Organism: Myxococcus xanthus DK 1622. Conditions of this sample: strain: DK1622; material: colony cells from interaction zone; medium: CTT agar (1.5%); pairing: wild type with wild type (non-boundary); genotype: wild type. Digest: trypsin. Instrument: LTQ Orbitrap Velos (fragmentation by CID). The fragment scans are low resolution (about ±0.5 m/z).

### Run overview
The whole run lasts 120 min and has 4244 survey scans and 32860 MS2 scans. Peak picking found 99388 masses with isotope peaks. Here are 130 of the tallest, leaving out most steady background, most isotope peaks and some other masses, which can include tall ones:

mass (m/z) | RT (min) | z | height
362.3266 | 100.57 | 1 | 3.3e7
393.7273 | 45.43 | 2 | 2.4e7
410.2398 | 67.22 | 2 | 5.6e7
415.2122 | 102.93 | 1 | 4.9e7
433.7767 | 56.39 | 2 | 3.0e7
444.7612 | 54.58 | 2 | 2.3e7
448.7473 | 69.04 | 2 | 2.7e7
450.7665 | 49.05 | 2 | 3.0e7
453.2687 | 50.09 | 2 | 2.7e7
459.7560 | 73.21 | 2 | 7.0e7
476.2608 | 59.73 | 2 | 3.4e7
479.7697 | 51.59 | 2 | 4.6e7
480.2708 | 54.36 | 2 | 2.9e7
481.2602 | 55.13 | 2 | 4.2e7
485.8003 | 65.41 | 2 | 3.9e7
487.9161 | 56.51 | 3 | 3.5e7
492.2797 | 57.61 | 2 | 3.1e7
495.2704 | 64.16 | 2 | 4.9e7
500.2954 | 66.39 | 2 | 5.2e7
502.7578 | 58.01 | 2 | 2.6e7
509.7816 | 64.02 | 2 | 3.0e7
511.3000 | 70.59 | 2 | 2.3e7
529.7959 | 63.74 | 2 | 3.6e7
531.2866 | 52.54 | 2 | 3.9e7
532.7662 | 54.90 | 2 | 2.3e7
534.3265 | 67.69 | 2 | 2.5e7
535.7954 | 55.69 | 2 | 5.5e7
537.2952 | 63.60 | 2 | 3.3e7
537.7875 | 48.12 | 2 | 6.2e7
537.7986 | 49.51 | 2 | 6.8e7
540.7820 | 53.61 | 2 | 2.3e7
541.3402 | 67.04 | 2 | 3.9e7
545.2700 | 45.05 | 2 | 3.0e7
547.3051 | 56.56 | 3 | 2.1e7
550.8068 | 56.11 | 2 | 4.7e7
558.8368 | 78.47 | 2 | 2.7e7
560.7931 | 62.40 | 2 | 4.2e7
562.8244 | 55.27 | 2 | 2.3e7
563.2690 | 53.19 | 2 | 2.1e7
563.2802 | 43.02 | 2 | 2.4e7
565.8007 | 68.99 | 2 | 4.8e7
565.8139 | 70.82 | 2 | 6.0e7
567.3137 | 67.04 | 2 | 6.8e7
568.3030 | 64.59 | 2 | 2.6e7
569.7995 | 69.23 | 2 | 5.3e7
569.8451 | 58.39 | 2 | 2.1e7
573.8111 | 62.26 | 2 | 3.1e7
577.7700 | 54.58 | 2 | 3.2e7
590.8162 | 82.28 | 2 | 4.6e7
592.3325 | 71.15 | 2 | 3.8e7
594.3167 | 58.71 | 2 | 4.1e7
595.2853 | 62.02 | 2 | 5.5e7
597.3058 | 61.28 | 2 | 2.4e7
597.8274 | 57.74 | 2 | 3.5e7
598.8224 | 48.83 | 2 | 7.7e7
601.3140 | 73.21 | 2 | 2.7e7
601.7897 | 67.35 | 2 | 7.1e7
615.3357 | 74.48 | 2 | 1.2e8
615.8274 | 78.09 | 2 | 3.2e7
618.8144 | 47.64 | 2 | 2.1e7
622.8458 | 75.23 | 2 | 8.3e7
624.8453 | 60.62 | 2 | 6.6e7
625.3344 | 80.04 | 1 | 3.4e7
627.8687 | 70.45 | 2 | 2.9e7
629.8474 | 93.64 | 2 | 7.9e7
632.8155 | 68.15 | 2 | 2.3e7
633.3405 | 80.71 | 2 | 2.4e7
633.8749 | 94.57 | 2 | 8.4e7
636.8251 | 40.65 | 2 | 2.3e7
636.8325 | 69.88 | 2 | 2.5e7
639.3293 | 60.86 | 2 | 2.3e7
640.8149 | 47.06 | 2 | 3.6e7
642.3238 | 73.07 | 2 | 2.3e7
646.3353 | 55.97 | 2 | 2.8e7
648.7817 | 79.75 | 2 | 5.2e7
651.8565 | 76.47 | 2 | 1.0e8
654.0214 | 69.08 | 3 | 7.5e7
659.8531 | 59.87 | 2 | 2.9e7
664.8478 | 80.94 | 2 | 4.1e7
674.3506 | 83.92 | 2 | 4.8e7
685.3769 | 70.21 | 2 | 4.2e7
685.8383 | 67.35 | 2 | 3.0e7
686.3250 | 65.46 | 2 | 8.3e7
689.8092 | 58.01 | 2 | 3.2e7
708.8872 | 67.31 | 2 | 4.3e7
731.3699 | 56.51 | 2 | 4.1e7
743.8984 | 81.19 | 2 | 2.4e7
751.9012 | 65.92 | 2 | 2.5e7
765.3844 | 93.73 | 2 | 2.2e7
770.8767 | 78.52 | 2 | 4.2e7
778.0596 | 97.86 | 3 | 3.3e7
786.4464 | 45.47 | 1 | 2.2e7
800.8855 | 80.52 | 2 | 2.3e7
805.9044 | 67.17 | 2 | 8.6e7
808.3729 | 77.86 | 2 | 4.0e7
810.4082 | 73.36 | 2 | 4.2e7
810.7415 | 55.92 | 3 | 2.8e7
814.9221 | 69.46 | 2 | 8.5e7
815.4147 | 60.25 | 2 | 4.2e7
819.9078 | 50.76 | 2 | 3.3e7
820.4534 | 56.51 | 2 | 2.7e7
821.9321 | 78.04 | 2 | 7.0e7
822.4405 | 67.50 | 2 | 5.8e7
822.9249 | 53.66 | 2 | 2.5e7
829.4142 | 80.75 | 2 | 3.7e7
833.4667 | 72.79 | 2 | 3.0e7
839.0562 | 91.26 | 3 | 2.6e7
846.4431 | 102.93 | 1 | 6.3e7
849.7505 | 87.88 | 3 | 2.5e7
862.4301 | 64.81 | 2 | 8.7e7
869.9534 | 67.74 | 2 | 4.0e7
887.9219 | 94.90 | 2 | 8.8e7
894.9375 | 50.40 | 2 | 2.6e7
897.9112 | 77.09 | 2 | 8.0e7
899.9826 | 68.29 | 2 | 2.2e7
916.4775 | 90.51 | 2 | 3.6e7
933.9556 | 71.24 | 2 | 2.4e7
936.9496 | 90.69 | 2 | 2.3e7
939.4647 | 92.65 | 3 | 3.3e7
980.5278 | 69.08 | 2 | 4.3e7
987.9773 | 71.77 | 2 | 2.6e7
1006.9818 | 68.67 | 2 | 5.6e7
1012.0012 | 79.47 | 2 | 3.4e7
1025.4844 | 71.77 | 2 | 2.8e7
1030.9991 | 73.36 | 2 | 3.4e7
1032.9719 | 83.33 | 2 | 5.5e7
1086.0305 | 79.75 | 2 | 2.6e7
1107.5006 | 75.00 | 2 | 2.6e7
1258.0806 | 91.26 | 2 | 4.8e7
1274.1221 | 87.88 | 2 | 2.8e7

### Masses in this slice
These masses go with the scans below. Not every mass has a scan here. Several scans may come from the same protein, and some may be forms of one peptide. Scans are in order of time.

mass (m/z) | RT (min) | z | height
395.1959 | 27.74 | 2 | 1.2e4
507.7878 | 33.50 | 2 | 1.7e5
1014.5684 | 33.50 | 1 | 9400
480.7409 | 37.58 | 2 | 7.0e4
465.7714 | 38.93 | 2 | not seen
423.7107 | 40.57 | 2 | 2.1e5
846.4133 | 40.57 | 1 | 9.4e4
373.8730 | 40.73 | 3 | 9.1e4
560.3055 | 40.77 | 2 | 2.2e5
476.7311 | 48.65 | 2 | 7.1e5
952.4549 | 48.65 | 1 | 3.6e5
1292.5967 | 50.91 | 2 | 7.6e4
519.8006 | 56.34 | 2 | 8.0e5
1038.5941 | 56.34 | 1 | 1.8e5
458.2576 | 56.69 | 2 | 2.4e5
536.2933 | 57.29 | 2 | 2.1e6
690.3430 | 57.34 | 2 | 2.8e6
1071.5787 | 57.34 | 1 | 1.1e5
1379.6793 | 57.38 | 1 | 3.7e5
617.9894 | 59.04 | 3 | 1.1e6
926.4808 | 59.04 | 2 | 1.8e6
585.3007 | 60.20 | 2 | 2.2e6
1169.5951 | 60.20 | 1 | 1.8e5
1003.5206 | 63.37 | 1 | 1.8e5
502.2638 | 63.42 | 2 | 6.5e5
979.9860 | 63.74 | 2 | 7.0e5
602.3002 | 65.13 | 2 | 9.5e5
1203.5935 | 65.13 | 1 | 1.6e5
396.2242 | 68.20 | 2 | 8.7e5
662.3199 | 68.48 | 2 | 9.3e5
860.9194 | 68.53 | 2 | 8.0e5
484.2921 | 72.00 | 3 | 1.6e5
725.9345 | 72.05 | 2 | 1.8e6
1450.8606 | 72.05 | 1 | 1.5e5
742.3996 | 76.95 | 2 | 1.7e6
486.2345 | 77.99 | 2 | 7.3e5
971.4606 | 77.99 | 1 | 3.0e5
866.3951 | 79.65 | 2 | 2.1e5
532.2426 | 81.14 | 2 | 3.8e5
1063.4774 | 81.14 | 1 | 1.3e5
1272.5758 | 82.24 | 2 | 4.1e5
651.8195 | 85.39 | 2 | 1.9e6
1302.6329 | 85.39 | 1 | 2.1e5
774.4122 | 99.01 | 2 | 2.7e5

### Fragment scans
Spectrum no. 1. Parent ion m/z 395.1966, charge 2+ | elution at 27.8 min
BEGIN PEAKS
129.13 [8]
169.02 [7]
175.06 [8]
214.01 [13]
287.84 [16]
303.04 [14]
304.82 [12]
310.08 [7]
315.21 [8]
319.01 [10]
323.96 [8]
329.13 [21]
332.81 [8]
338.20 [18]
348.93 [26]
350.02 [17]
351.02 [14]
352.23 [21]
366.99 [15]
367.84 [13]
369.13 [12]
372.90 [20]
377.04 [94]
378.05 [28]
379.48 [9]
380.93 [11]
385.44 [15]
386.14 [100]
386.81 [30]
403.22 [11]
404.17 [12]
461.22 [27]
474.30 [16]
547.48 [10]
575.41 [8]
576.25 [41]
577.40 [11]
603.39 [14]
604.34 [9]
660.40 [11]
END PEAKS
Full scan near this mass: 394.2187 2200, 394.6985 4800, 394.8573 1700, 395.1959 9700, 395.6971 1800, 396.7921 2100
Matches:
1. GGVDGTAGR: 0.85
2. EGAGATAGR: 0.15
Protein: Lipoprotein (MXAN_1063, Q1DDE9)
Peak identities, taking the likeliest candidate:
m/z 175.06: y1
m/z 303.04: y3
m/z 404.17: y4
m/z 461.22: y5
m/z 576.25: y6
m/z 338.20: y7++
m/z 214.01: b3
m/z 329.13: b4
m/z 577.40: y6 isotope

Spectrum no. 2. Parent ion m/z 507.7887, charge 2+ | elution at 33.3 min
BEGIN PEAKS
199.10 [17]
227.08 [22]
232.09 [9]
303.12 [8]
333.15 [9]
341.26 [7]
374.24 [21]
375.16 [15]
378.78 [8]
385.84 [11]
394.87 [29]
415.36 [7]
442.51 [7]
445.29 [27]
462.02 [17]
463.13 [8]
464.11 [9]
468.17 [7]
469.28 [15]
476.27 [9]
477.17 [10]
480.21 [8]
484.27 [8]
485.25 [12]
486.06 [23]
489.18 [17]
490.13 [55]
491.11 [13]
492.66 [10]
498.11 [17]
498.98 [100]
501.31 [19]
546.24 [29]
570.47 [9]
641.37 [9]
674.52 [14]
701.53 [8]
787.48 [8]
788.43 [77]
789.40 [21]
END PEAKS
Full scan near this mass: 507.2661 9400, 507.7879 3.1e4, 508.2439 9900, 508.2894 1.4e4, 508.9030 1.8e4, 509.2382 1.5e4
Matches:
1. IINQTAAAGR: 0.99
Protein: Receptor family ligand-binding protein (MXAN_1262, Q1DCV4)
Peak identities:
m/z 232.09: y2
m/z 303.12: y3
m/z 374.24: y4
m/z 445.29: y5
m/z 546.24: y6
m/z 674.52: y7
m/z 788.43: y8
m/z 394.87: y8++
m/z 227.08: b2
m/z 341.26: b3
m/z 469.28: b4
m/z 570.47: b5
m/z 641.37: b6
m/z 199.10: a2
m/z 498.98: precursor-H2O++
m/z 789.40: y8 isotope

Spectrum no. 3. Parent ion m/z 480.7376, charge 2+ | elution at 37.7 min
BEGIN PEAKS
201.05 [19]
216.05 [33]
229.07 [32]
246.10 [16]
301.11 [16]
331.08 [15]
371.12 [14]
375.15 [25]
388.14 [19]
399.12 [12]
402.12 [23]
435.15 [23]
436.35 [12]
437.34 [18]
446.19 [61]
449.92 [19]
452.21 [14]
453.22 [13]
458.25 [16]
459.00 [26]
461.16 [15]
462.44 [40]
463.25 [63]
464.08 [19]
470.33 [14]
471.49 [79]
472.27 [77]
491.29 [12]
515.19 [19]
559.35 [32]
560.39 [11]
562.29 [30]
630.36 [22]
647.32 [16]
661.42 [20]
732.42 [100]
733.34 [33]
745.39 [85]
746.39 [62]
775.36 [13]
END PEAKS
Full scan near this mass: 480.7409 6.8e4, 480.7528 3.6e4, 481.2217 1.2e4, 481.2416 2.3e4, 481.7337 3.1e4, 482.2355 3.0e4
Matches:
1. SQDALAEAR: 0.99
Protein: Aminopeptidase (MXAN_6822, Q1CXD4)
Peak identities:
m/z 246.10: y2
m/z 375.15: y3
m/z 446.19: y4
m/z 559.35: y5
m/z 630.36: y6
m/z 745.39: y7
m/z 437.34: y8++
m/z 216.05: b2
m/z 331.08: b3
m/z 402.12: b4
m/z 515.19: b5
m/z 229.07: y2-NH3
m/z 471.49: precursor-H2O++
m/z 560.39: y5 isotope

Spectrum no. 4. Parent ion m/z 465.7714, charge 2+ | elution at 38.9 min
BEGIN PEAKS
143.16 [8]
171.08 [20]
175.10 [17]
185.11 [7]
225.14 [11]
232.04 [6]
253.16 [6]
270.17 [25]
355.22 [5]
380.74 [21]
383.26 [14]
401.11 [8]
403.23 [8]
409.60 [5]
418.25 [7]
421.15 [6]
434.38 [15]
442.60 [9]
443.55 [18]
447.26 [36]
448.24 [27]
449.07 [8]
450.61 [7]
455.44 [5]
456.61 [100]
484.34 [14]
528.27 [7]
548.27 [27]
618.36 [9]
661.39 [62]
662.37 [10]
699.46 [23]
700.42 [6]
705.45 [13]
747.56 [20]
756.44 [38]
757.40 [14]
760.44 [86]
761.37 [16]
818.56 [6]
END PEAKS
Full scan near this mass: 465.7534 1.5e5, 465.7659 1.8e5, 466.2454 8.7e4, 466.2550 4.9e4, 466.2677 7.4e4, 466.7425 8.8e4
Matches:
1. AVVITGAGDK: 0.75
2. GLVTLSGAGR: 0.05
Protein: Enoyl-CoA hydratase (HNV28_13080, A0A7Y4HFJ1), if the peptide is right
Peak identities, taking the likeliest candidate:
m/z 447.26: y5
m/z 548.27: y6
m/z 661.39: y7
m/z 760.44: y8
m/z 380.74: y8++
m/z 171.08: b2
m/z 270.17: b3
m/z 383.26: b4
m/z 484.34: b5
m/z 253.16: b3-NH3
m/z 143.16: a2
m/z 355.22: a4
m/z 756.44: a9
m/z 456.61: precursor-H2O++
m/z 662.37: y7 isotope
m/z 761.37: y8 isotope

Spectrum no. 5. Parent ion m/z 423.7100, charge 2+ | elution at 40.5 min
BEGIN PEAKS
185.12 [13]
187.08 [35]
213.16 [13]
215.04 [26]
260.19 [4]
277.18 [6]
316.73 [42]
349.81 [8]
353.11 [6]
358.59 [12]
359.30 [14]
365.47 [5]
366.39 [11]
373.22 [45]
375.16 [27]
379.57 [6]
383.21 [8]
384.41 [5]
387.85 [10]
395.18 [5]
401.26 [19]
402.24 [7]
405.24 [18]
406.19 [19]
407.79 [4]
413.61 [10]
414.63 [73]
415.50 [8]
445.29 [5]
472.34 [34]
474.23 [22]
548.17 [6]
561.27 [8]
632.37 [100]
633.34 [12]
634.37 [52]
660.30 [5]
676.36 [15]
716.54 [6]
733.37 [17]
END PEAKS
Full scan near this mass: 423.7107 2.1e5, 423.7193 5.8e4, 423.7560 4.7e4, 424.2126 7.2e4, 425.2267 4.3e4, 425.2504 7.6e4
Matches:
1. DVC[+57.0215]VPTR: 0.95
Protein: Lipoprotein (MXAN_1063, Q1DDE9)
Peak identities:
m/z 373.22: y3
m/z 472.34: y4
m/z 632.37: y5
m/z 316.73: y5++
m/z 366.39: y6++
m/z 215.04: b2
m/z 375.16: b3
m/z 474.23: b4
m/z 187.08: a2
m/z 414.63: precursor-H2O++
m/z 633.34: y5 isotope

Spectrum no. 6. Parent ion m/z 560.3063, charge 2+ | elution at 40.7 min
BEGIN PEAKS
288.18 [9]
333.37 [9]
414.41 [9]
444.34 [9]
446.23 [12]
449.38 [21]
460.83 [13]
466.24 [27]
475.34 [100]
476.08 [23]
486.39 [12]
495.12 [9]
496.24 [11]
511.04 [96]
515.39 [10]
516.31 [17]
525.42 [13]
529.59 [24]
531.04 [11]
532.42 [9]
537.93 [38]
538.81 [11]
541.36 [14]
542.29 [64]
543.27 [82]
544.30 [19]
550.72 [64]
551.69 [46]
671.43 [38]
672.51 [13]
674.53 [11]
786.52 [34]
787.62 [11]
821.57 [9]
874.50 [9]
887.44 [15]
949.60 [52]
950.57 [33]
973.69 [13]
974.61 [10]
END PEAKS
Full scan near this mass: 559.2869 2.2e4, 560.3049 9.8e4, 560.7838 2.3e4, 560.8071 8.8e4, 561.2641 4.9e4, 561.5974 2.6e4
Matches:
1. VAYDKPGLEK: 0.99
Protein: Aminopeptidase (MXAN_6822, Q1CXD4)
Peak identities:
m/z 446.23: y4
m/z 543.27: y5
m/z 671.43: y6
m/z 786.52: y7
m/z 949.60: y8
m/z 475.34: y8++
m/z 511.04: y9++
m/z 449.38: b4
m/z 674.53: b6
m/z 973.69: b9
m/z 525.42: y5-H2O
m/z 544.30: y5 isotope
m/z 672.51: y6 isotope
m/z 787.62: y7 isotope
m/z 950.57: y8 isotope
m/z 974.61: b9 isotope

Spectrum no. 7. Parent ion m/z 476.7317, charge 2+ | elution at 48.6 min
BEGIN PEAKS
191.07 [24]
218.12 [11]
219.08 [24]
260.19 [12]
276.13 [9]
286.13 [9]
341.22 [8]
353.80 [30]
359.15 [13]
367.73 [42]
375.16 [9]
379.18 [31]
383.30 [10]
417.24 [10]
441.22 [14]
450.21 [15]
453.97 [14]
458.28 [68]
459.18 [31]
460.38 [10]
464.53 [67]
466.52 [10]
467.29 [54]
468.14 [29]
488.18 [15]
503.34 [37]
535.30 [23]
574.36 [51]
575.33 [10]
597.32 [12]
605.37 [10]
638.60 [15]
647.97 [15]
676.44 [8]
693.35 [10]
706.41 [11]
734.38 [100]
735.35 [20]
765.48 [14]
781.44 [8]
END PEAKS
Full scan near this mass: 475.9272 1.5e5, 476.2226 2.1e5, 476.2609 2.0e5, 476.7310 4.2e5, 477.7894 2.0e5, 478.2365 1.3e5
Matches:
1. AFC[+57.0215]AGADLK: 0.99
Protein: Enoyl-CoA hydratase (HNV28_13080, A0A7Y4HFJ1)
Peak identities:
m/z 260.19: y2
m/z 375.16: y3
m/z 503.34: y5
m/z 574.36: y6
m/z 734.38: y7
m/z 367.73: y7++
m/z 441.22: y8++
m/z 219.08: b2
m/z 379.18: b3
m/z 450.21: b4
m/z 693.35: b7
m/z 191.07: a2
m/z 467.29: precursor-H2O++
m/z 575.33: y6 isotope
m/z 735.35: y7 isotope

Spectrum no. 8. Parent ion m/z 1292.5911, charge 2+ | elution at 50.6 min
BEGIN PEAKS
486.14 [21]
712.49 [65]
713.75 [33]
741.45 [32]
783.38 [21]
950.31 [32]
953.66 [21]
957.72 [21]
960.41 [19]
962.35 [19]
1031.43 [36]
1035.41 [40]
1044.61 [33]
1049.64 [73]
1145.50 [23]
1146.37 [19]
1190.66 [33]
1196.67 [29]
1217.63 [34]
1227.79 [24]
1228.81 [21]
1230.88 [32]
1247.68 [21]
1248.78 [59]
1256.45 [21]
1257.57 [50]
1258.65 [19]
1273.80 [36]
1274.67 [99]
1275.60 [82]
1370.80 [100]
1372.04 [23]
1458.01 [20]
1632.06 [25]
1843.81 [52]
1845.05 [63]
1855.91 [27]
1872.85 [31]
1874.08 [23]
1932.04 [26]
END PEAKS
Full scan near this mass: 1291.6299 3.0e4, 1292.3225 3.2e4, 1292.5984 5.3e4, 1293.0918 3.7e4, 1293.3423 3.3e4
Matches:
1. APPESATSPDSSSPASASSSAPEPLEK: 0.90
Protein: Uncharacterized protein (MXAN_4293, Q1D4F5)
Peak identities:
m/z 712.49: y6
m/z 783.38: y7
m/z 957.72: y9
m/z 1044.61: y10
m/z 1273.80: y13
m/z 1370.80: y14
m/z 1632.06: y17
m/z 1843.81: y19
m/z 1257.57: y26++
m/z 741.45: b8
m/z 953.66: b10
m/z 1872.85: b21
m/z 1196.67: b13-H2O
m/z 1855.91: b21-NH3

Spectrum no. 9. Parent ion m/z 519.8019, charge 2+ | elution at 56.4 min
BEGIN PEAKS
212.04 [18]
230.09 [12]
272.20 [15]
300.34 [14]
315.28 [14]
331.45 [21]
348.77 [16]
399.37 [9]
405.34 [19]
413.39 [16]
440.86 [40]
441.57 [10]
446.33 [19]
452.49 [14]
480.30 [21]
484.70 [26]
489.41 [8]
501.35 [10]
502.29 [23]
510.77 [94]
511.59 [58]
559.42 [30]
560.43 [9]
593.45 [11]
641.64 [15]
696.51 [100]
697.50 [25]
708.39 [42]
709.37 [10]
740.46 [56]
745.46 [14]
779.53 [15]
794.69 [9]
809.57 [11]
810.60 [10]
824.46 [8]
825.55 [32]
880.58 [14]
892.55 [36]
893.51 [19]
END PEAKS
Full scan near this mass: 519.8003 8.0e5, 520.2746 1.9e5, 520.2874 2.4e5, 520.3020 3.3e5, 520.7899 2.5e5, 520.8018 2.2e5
Matches:
1. ASALHLDALK: 0.99
Protein: Aminopeptidase (MXAN_6822, Q1CXD4)
Peak identities:
m/z 446.33: y4
m/z 559.42: y5
m/z 696.51: y6
m/z 348.77: y6++
m/z 809.57: y7
m/z 405.34: y7++
m/z 880.58: y8
m/z 440.86: y8++
m/z 230.09: b3
m/z 480.30: b5
m/z 593.45: b6
m/z 708.39: b7
m/z 779.53: b8
m/z 892.55: b9
m/z 315.28: a4
m/z 510.77: precursor-H2O++
m/z 560.43: y5 isotope
m/z 697.50: y6 isotope
m/z 709.37: b7 isotope
m/z 893.51: b9 isotope

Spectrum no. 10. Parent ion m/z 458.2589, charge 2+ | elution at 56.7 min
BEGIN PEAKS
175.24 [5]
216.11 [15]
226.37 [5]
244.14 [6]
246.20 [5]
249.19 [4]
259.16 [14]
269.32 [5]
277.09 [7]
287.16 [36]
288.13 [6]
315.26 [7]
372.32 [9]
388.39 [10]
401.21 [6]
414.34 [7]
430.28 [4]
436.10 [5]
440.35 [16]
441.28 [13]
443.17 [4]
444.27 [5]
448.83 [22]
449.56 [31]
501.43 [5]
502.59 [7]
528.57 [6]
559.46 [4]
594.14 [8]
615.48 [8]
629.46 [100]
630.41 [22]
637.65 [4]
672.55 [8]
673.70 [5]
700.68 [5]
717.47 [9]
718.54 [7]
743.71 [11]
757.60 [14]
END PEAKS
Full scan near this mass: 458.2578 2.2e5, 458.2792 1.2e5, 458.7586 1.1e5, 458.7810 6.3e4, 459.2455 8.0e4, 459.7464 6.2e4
Matches:
1. TGGAPMLLR: 0.90
Protein: Aminopeptidase (MXAN_6822, Q1CXD4)
Peak identities:
m/z 175.24: y1
m/z 401.21: y3
m/z 629.46: y5
m/z 757.60: y7
m/z 216.11: b3
m/z 287.16: b4
m/z 259.16: a4
m/z 449.56: precursor-H2O++
m/z 630.41: y5 isotope

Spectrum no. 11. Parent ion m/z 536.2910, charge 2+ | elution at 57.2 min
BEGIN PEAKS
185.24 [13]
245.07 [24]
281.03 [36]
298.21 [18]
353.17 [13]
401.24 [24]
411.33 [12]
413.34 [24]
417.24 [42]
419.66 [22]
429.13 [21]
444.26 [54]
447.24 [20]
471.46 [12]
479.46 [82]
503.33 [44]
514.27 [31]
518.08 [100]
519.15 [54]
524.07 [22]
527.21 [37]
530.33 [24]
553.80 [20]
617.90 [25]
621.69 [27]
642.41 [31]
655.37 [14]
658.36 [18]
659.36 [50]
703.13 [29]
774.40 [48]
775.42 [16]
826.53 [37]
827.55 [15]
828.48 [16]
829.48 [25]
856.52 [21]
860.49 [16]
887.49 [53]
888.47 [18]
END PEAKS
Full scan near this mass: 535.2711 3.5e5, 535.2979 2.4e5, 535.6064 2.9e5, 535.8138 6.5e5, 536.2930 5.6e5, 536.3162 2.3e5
Matches:
1. LALDEINQR: 0.99
Protein: Receptor family ligand-binding protein (MXAN_1262, Q1DCV4)
Peak identities:
m/z 417.24: y3
m/z 530.33: y4
m/z 659.36: y5
m/z 774.40: y6
m/z 887.49: y7
m/z 444.26: y7++
m/z 185.24: b2
m/z 298.21: b3
m/z 413.34: b4
m/z 655.37: b6
m/z 527.21: precursor-H2O++
m/z 775.42: y6 isotope
m/z 888.47: y7 isotope

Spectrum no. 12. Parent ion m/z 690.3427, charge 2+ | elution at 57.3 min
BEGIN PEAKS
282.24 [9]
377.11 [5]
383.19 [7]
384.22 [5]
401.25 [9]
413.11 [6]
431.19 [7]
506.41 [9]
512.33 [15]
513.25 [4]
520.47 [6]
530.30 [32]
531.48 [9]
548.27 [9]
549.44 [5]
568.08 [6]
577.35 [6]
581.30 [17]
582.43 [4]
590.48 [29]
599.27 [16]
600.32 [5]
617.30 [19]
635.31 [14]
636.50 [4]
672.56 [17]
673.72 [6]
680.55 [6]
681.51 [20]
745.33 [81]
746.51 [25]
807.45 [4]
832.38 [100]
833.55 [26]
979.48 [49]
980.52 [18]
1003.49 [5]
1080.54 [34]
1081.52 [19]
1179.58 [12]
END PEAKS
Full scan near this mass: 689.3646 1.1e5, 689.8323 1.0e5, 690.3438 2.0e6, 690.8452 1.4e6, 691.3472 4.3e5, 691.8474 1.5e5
Matches:
1. VTVTFSPAAESDR: 0.99
Protein: Lipoprotein (MXAN_1063, Q1DDE9)
Peak identities:
m/z 377.11: y3
m/z 506.41: y4
m/z 577.35: y5
m/z 745.33: y7
m/z 832.38: y8
m/z 979.48: y9
m/z 1080.54: y10
m/z 1179.58: y11
m/z 590.48: y11++
m/z 401.25: b4
m/z 548.27: b5
m/z 635.31: b6
m/z 1003.49: b10
m/z 581.30: y11-H2O++
m/z 282.24: b3-H2O
m/z 383.19: b4-H2O
m/z 530.30: b5-H2O
m/z 617.30: b6-H2O
m/z 520.47: a5
m/z 681.51: precursor-H2O++
m/z 531.48: b5-H2O isotope
m/z 636.50: b6 isotope
m/z 746.51: y7 isotope
m/z 833.55: y8 isotope
m/z 980.52: y9 isotope
m/z 1081.52: y10 isotope

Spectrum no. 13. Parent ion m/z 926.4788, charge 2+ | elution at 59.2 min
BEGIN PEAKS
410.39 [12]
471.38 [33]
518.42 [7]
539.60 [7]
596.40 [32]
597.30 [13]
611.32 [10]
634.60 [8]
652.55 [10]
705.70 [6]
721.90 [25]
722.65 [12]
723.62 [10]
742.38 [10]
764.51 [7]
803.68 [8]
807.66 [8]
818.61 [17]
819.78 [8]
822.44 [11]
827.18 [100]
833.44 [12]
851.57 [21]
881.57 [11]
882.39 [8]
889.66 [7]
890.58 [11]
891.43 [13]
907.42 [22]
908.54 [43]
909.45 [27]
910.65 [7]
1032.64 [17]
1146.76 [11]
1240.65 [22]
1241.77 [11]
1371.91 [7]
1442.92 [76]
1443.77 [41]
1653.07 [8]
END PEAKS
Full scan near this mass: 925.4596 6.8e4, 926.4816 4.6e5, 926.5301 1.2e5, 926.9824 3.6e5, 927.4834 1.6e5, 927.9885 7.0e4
Matches:
1. AQPIPEAQQATAQTLER: 0.90
Protein: Aminopeptidase (MXAN_6822, Q1CXD4)
Peak identities:
m/z 518.42: y4
m/z 818.61: y7
m/z 889.66: y8
m/z 1442.92: y13
m/z 721.90: y13++
m/z 1653.07: y15
m/z 827.18: y15++
m/z 891.43: y16++
m/z 410.39: b4
m/z 807.66: a8
m/z 819.78: y7 isotope
m/z 1443.77: y13 isotope

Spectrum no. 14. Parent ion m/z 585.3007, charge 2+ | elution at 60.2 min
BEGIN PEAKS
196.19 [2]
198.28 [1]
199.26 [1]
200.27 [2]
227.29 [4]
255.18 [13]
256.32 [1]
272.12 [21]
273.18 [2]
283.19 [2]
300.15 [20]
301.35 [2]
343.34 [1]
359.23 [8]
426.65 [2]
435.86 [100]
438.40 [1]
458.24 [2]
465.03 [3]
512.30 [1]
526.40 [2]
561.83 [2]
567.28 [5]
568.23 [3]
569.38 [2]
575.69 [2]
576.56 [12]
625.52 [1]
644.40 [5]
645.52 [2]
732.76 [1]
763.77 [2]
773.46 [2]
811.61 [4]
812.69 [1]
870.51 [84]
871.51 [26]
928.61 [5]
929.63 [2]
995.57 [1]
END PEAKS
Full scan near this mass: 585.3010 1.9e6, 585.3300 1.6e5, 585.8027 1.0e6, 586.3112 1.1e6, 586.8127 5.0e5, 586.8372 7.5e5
Matches:
1. WLPEGEVPSR: 0.99
Protein: Lipoprotein (MXAN_1063, Q1DDE9)
Peak identities:
m/z 359.23: y3
m/z 458.24: y4
m/z 644.40: y6
m/z 773.46: y7
m/z 870.51: y8
m/z 435.86: y8++
m/z 300.15: b2
m/z 811.61: b7
m/z 283.19: b2-NH3
m/z 272.12: a2
m/z 576.56: precursor-H2O++
m/z 645.52: y6 isotope
m/z 812.69: b7 isotope
m/z 871.51: y8 isotope

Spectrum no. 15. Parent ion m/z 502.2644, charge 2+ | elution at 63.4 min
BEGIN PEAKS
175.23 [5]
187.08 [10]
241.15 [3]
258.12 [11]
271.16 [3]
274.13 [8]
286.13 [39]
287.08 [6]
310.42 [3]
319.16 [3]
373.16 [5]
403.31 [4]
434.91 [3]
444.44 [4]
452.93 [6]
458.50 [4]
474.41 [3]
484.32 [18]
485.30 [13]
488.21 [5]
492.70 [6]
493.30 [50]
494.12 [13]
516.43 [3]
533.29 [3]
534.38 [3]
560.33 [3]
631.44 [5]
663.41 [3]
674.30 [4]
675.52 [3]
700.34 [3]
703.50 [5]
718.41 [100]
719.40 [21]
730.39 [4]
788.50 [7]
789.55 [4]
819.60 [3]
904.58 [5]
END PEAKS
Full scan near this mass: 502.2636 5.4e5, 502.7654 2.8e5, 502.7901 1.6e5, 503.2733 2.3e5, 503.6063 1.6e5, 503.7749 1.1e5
Matches:
1. VWSDLEVR: 0.99
Protein: Serine/threonine protein kinase (MXAN_1896, Q1DB32)
Peak identities:
m/z 175.23: y1
m/z 274.13: y2
m/z 403.31: y3
m/z 516.43: y4
m/z 631.44: y5
m/z 718.41: y6
m/z 904.58: y7
m/z 452.93: y7++
m/z 286.13: b2
m/z 373.16: b3
m/z 488.21: b4
m/z 730.39: b6
m/z 700.34: y6-H2O
m/z 258.12: a2
m/z 493.30: precursor-H2O++
m/z 719.40: y6 isotope

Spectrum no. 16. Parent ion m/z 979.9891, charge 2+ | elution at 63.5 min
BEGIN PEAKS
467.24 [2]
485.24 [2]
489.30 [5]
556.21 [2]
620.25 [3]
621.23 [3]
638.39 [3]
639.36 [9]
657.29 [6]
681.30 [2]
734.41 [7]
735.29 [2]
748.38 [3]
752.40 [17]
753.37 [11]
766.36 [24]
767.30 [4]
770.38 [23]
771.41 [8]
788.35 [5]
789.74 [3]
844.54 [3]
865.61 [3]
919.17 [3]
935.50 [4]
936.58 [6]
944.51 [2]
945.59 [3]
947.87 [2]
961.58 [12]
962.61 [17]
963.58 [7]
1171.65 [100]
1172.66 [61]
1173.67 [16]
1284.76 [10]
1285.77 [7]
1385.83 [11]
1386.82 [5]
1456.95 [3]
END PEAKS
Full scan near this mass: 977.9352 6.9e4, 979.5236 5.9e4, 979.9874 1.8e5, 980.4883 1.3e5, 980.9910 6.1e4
Matches:
1. EGGSATATIPTEQEEAVLR: 0.90
Protein: Lipoprotein (MXAN_1063, Q1DDE9)
Peak identities:
m/z 844.54: y7
m/z 1171.65: y10
m/z 1284.76: y11
m/z 1385.83: y12
m/z 1456.95: y13
m/z 788.35: b9
m/z 485.24: b6-H2O
m/z 556.21: b7-H2O
m/z 657.29: b8-H2O
m/z 770.38: b9-H2O or y14-H2O++
m/z 1172.66: y10 isotope
m/z 1285.77: y11 isotope
m/z 1386.82: y12 isotope

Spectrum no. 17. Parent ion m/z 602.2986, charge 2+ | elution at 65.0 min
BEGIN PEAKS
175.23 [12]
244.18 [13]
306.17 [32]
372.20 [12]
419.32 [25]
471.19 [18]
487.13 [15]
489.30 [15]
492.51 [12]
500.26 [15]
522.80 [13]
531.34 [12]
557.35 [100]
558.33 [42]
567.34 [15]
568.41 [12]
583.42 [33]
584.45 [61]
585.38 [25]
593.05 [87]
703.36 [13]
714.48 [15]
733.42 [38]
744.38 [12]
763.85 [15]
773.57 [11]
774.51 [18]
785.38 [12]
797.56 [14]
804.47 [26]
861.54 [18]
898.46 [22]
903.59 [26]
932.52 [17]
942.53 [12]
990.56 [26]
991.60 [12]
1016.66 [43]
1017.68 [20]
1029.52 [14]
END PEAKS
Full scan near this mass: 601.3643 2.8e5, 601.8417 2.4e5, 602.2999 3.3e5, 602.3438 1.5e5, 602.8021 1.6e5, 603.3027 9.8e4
Matches:
1. AAEQAQWLMR: 0.99
Protein: Receptor family ligand-binding protein (MXAN_1262, Q1DCV4)
Peak identities:
m/z 175.23: y1
m/z 306.17: y2
m/z 419.32: y3
m/z 733.42: y5
m/z 804.47: y6
m/z 932.52: y7
m/z 531.34: y8++
m/z 471.19: b5
m/z 785.38: b7
m/z 898.46: b8
m/z 1029.52: b9
m/z 244.18: a3
m/z 372.20: a4
m/z 593.05: precursor-H2O++

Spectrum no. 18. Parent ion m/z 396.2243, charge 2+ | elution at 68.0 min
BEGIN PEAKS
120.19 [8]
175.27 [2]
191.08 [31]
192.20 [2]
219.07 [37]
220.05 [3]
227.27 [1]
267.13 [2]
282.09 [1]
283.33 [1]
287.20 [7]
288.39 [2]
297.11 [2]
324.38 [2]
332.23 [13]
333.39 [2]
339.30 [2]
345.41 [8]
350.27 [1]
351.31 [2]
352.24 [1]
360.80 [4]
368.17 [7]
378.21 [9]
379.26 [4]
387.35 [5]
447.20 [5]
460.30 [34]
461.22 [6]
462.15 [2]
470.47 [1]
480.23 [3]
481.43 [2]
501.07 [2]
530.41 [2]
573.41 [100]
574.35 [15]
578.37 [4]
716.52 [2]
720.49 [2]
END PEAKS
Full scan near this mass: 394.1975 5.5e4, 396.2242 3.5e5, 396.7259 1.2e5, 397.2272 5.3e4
Matches:
1. AFLDVAR: 0.55
2. AFLDGLR: 0.10
3. AFIDGLR: 0.10
Peak identities, taking the likeliest candidate:
m/z 345.41: y3
m/z 460.30: y4
m/z 573.41: y5
m/z 287.20: y5++
m/z 360.80: y6++
m/z 219.07: b2
m/z 332.23: b3
m/z 447.20: b4
m/z 191.08: a2
m/z 387.35: precursor-H2O++
m/z 120.19: immonium F
m/z 461.22: y4 isotope
m/z 574.35: y5 isotope

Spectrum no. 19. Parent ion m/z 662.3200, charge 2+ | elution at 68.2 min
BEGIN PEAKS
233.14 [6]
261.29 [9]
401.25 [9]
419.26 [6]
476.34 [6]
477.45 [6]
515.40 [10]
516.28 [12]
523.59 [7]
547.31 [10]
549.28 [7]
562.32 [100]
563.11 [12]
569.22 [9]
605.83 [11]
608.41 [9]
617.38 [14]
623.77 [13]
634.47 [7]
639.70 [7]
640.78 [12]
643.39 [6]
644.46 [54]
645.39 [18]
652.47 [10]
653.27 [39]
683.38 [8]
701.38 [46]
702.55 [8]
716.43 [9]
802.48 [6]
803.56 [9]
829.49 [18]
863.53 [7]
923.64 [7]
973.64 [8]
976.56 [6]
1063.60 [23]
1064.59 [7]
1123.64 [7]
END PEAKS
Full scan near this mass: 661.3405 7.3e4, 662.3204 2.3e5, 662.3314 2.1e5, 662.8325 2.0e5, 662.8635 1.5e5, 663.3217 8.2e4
Matches:
1. LFSFQGPGAEDR: 0.99
Protein: Lipoprotein (MXAN_1063, Q1DDE9)
Peak identities:
m/z 419.26: y3
m/z 547.31: y5
m/z 644.46: y6
m/z 701.38: y7
m/z 829.49: y8
m/z 976.56: y9
m/z 1063.60: y10
m/z 605.83: y11++
m/z 261.29: b2
m/z 401.25: y3-H2O
m/z 683.38: y7-H2O
m/z 233.14: a2
m/z 652.47: a6
m/z 653.27: precursor-H2O++
m/z 645.39: y6 isotope
m/z 702.55: y7 isotope
m/z 1064.59: y10 isotope

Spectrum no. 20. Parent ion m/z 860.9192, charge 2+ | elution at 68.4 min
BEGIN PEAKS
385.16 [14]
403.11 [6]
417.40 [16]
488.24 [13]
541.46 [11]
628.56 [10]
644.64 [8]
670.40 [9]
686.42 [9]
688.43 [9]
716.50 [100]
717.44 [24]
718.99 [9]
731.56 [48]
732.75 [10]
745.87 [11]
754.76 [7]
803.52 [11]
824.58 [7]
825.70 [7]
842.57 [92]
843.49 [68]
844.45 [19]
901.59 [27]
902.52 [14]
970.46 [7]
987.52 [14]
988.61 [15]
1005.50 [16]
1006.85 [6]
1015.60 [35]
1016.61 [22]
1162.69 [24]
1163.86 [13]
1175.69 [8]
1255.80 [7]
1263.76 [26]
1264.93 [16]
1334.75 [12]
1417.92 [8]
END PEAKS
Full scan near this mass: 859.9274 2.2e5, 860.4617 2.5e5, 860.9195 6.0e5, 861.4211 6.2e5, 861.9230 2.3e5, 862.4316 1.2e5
Matches:
1. EGVTATFNGQPMALER: 0.99
Protein: Lipoprotein (MXAN_1063, Q1DDE9)
Peak identities:
m/z 417.40: y3
m/z 488.24: y4
m/z 716.50: y6
m/z 901.59: y8
m/z 1015.60: y9
m/z 1162.69: y10
m/z 1263.76: y11
m/z 1334.75: y12
m/z 1005.50: b10
m/z 541.46: b6-H2O
m/z 688.43: b7-H2O
m/z 803.52: b8-NH3
m/z 987.52: b10-H2O
m/z 988.61: b10-NH3
m/z 717.44: y6 isotope
m/z 902.52: y8 isotope
m/z 1016.61: y9 isotope
m/z 1163.86: y10 isotope
m/z 1264.93: y11 isotope

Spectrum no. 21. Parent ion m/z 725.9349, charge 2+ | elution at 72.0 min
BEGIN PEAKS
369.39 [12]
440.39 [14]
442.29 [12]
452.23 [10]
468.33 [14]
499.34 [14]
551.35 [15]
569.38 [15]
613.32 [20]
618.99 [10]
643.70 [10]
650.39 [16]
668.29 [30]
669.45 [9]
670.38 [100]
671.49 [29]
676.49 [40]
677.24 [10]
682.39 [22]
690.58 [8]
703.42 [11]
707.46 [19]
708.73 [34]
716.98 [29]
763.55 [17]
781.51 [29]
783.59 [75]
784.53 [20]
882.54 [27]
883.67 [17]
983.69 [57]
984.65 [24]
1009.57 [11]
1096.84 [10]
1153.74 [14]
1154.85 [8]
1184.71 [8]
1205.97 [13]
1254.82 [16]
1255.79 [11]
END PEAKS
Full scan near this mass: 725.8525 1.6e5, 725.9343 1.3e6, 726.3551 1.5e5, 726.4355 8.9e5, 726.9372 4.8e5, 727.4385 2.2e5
Matches:
1. VPTGLTVLGNGPVVK: 0.99
Protein: Aminopeptidase (MXAN_6822, Q1CXD4)
Peak identities:
m/z 442.29: y4
m/z 499.34: y5
m/z 613.32: y6
m/z 670.38: y7
m/z 783.59: y8
m/z 882.54: y9
m/z 983.69: y10
m/z 1096.84: y11
m/z 1153.74: y12
m/z 1254.82: y13
m/z 676.49: y14++
m/z 468.33: b5
m/z 569.38: b6
m/z 668.29: b7
m/z 781.51: b8
m/z 1009.57: b11
m/z 551.35: b6-H2O
m/z 650.39: b7-H2O
m/z 763.55: b8-H2O
m/z 440.39: a5
m/z 716.98: precursor-H2O++
m/z 669.45: b7 isotope
m/z 671.49: y7 isotope
m/z 784.53: y8 isotope
m/z 883.67: y9 isotope
m/z 984.65: y10 isotope
m/z 1154.85: y12 isotope
m/z 1255.79: y13 isotope

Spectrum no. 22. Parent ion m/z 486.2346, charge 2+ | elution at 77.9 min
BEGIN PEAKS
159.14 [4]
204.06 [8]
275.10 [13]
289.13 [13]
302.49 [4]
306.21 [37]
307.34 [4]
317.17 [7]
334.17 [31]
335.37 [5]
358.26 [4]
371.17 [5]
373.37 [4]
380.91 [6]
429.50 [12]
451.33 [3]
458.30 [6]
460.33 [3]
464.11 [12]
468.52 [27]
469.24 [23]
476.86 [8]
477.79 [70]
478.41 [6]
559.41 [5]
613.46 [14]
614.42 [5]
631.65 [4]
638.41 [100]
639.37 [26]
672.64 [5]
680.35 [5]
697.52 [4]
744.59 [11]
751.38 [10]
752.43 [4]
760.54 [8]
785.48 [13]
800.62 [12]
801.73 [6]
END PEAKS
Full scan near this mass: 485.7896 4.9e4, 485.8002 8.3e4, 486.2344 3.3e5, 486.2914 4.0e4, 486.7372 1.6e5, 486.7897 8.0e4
Matches:
1. WFFTDAGK: 0.98
Protein: Receptor family ligand-binding protein (MXAN_1262, Q1DCV4)
Peak identities:
m/z 204.06: y2
m/z 275.10: y3
m/z 638.41: y6
m/z 785.48: y7
m/z 334.17: b2
m/z 306.21: a2
m/z 639.37: y6 isotope

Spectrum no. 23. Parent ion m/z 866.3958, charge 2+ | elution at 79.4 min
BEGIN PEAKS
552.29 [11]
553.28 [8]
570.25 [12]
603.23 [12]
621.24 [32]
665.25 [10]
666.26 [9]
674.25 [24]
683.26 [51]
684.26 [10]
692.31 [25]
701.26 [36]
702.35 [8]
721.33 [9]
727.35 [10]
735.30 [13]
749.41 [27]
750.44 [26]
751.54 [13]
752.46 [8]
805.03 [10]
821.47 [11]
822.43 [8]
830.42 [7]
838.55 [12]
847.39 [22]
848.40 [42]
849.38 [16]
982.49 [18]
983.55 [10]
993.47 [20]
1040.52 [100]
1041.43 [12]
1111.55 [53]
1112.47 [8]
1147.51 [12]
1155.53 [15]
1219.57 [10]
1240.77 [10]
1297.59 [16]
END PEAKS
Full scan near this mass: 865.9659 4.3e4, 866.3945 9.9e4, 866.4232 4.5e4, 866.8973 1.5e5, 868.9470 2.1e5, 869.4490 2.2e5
Matches:
1. FDATGEAPSEYELFR: 0.90
Protein: Receptor family ligand-binding protein (MXAN_1262, Q1DCV4)
Peak identities:
m/z 727.35: y5
m/z 1040.52: y8
m/z 1111.55: y9
m/z 1297.59: y11
m/z 735.30: y13++
m/z 621.24: b6
m/z 692.31: b7
m/z 603.23: b6-H2O
m/z 674.25: b7-H2O
m/z 848.40: a9
m/z 1041.43: y8 isotope
m/z 1112.47: y9 isotope

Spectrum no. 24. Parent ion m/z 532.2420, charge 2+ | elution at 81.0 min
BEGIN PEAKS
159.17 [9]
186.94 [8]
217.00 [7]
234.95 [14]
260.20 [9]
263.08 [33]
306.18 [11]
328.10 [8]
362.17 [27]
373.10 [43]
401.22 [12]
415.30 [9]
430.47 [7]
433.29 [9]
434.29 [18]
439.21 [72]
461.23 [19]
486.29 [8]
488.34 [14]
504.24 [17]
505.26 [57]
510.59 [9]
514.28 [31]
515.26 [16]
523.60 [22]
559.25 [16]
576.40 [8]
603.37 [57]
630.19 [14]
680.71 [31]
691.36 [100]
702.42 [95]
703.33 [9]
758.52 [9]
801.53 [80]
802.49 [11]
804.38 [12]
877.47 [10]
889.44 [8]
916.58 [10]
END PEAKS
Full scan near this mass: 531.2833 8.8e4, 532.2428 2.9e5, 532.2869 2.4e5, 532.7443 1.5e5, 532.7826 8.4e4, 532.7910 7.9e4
Matches:
1. DAWWAQMR: 0.99
Protein: Aminopeptidase (MXAN_6822, Q1CXD4)
Peak identities:
m/z 306.18: y2
m/z 434.29: y3
m/z 505.26: y4
m/z 691.36: y5
m/z 877.47: y6
m/z 439.21: y6++
m/z 186.94: b2
m/z 373.10: b3
m/z 559.25: b4
m/z 630.19: b5
m/z 889.44: b7
m/z 488.34: y4-NH3
m/z 523.60: precursor-H2O++

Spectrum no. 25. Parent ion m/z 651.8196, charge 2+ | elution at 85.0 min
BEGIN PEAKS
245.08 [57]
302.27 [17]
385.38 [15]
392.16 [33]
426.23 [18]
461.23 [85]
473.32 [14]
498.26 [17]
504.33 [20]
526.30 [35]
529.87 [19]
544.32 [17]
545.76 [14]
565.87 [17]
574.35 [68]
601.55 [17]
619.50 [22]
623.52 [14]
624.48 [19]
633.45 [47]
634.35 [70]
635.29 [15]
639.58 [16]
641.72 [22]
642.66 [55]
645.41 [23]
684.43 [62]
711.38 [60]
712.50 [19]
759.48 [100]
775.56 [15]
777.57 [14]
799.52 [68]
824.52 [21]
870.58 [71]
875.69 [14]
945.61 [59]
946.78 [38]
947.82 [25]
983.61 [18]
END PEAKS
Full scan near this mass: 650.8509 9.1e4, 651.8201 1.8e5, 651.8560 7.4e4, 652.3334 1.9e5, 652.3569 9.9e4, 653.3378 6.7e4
Matches:
1. EDLWNALGDAAK: 0.99
Protein: Aminopeptidase (MXAN_6822, Q1CXD4)
Peak identities:
m/z 461.23: y5
m/z 574.35: y6
m/z 645.41: y7
m/z 759.48: y8
m/z 945.61: y9
m/z 473.32: y9++
m/z 529.87: y10++
m/z 245.08: b2
m/z 544.32: b4
m/z 526.30: b4-H2O
m/z 711.38: b6-H2O
m/z 824.52: b7-H2O
m/z 642.66: precursor-H2O++
m/z 712.50: b6-H2O isotope
m/z 946.78: y9 isotope

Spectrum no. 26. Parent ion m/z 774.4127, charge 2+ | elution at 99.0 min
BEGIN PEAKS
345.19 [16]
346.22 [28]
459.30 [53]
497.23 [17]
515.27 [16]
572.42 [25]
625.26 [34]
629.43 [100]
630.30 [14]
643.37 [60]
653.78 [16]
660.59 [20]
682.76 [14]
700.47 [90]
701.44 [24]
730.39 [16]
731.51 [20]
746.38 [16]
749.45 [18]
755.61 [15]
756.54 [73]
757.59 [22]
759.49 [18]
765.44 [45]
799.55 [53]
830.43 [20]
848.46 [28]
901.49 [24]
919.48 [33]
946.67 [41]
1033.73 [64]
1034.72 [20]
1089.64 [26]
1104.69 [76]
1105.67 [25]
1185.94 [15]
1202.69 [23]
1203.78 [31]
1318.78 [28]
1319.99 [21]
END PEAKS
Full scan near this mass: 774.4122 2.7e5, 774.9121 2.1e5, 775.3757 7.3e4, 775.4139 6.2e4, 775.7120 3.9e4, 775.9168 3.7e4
Matches:
1. TQDVASFVAGLLGNR: 0.99
Protein: Aminopeptidase (MXAN_6822, Q1CXD4)
Peak identities:
m/z 346.22: y3
m/z 459.30: y4
m/z 572.42: y5
m/z 629.43: y6
m/z 700.47: y7
m/z 799.55: y8
m/z 946.67: y9
m/z 1033.73: y10
m/z 1104.69: y11
m/z 1203.78: y12
m/z 1318.78: y13
m/z 345.19: b3
m/z 515.27: b5
m/z 749.45: b7
m/z 848.46: b8
m/z 919.48: b9
m/z 1089.64: b11
m/z 1202.69: b12
m/z 497.23: b5-H2O
m/z 830.43: b8-H2O
m/z 901.49: b9-H2O
m/z 765.44: precursor-H2O++
m/z 630.30: y6 isotope
m/z 701.44: y7 isotope
m/z 1034.72: y10 isotope
m/z 1105.67: y11 isotope

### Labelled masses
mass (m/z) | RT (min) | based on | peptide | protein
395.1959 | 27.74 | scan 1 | GGVDGTAGR | Lipoprotein (Q1DDE9)
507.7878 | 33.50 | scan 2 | IINQTAAAGR | Receptor family ligand-binding protein (Q1DCV4)
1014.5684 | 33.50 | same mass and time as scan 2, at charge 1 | IINQTAAAGR | Receptor family ligand-binding protein (Q1DCV4)
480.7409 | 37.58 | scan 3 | SQDALAEAR | Aminopeptidase (Q1CXD4)
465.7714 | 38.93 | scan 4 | AVVITGAGDK (uncertain) | Enoyl-CoA hydratase (A0A7Y4HFJ1), if the peptide is right
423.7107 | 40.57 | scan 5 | DVC[+57.0215]VPTR | Lipoprotein (Q1DDE9)
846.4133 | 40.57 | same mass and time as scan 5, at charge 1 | DVC[+57.0215]VPTR | Lipoprotein (Q1DDE9)
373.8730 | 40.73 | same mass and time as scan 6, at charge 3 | VAYDKPGLEK | Aminopeptidase (Q1CXD4)
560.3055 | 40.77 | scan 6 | VAYDKPGLEK | Aminopeptidase (Q1CXD4)
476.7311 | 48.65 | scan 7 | AFC[+57.0215]AGADLK | Enoyl-CoA hydratase (A0A7Y4HFJ1)
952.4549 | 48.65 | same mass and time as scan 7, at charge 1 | AFC[+57.0215]AGADLK | Enoyl-CoA hydratase (A0A7Y4HFJ1)
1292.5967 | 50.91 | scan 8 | APPESATSPDSSSPASASSSAPEPLEK | Uncharacterized protein (Q1D4F5)
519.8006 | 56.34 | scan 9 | ASALHLDALK | Aminopeptidase (Q1CXD4)
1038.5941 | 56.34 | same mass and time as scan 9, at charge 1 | ASALHLDALK | Aminopeptidase (Q1CXD4)
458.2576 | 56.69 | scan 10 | TGGAPMLLR | Aminopeptidase (Q1CXD4)
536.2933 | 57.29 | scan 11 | LALDEINQR | Receptor family ligand-binding protein (Q1DCV4)
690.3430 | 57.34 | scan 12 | VTVTFSPAAESDR | Lipoprotein (Q1DDE9)
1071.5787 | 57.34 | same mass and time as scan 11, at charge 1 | LALDEINQR | Receptor family ligand-binding protein (Q1DCV4)
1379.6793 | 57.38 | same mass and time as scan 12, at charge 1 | VTVTFSPAAESDR | Lipoprotein (Q1DDE9)
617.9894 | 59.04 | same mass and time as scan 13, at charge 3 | AQPIPEAQQATAQTLER | Aminopeptidase (Q1CXD4)
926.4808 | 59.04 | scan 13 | AQPIPEAQQATAQTLER | Aminopeptidase (Q1CXD4)
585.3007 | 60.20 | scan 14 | WLPEGEVPSR | Lipoprotein (Q1DDE9)
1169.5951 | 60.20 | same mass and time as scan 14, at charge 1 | WLPEGEVPSR | Lipoprotein (Q1DDE9)
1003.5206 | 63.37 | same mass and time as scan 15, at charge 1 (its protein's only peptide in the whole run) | VWSDLEVR | Serine/threonine protein kinase (Q1DB32) (rests on one peptide)
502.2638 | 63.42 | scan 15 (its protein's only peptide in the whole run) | VWSDLEVR | Serine/threonine protein kinase (Q1DB32) (rests on one peptide)
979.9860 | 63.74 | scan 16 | EGGSATATIPTEQEEAVLR | Lipoprotein (Q1DDE9)
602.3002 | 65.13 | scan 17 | AAEQAQWLMR | Receptor family ligand-binding protein (Q1DCV4)
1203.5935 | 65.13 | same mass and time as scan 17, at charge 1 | AAEQAQWLMR | Receptor family ligand-binding protein (Q1DCV4)
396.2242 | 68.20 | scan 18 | AFLDVAR (uncertain) | -
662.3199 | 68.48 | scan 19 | LFSFQGPGAEDR | Lipoprotein (Q1DDE9)
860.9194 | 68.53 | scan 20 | EGVTATFNGQPMALER | Lipoprotein (Q1DDE9)
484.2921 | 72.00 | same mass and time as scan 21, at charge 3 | VPTGLTVLGNGPVVK | Aminopeptidase (Q1CXD4)
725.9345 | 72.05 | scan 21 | VPTGLTVLGNGPVVK | Aminopeptidase (Q1CXD4)
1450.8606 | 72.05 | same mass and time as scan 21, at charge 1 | VPTGLTVLGNGPVVK | Aminopeptidase (Q1CXD4)
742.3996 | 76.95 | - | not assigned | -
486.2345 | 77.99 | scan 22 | WFFTDAGK | Receptor family ligand-binding protein (Q1DCV4)
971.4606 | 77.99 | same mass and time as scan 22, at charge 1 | WFFTDAGK | Receptor family ligand-binding protein (Q1DCV4)
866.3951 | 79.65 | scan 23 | FDATGEAPSEYELFR | Receptor family ligand-binding protein (Q1DCV4)
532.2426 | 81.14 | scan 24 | DAWWAQMR | Aminopeptidase (Q1CXD4)
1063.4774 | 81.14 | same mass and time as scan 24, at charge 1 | DAWWAQMR | Aminopeptidase (Q1CXD4)
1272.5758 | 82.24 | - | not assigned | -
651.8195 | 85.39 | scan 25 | EDLWNALGDAAK | Aminopeptidase (Q1CXD4)
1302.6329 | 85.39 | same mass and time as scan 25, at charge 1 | EDLWNALGDAAK | Aminopeptidase (Q1CXD4)
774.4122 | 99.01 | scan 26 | TQDVASFVAGLLGNR | Aminopeptidase (Q1CXD4)

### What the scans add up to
- Scans 1, 5, 12, 14, 16, 19 and 20: 7 peptides of Lipoprotein (MXAN_1063, Q1DDE9). These scans cover residues 75-87, 93-124, 165-176, 187-196 and 204-222 of its 270 residues.
- Scans 2, 11, 17, 22 and 23: 5 peptides of Receptor family ligand-binding protein (MXAN_1262, Q1DCV4). These scans cover residues 93-101, 123-132, 288-297, 302-309 and 445-459 of its 476 residues.
- Scans 3, 6, 9, 10, 13, 21, 24, 25 and 26: 9 peptides of Aminopeptidase (MXAN_6822, Q1CXD4). These scans cover residues 154-168, 349-358, 420-431, 529-538, 655-663, 744-758, 762-769, 779-787 and 811-827 of its 850 residues.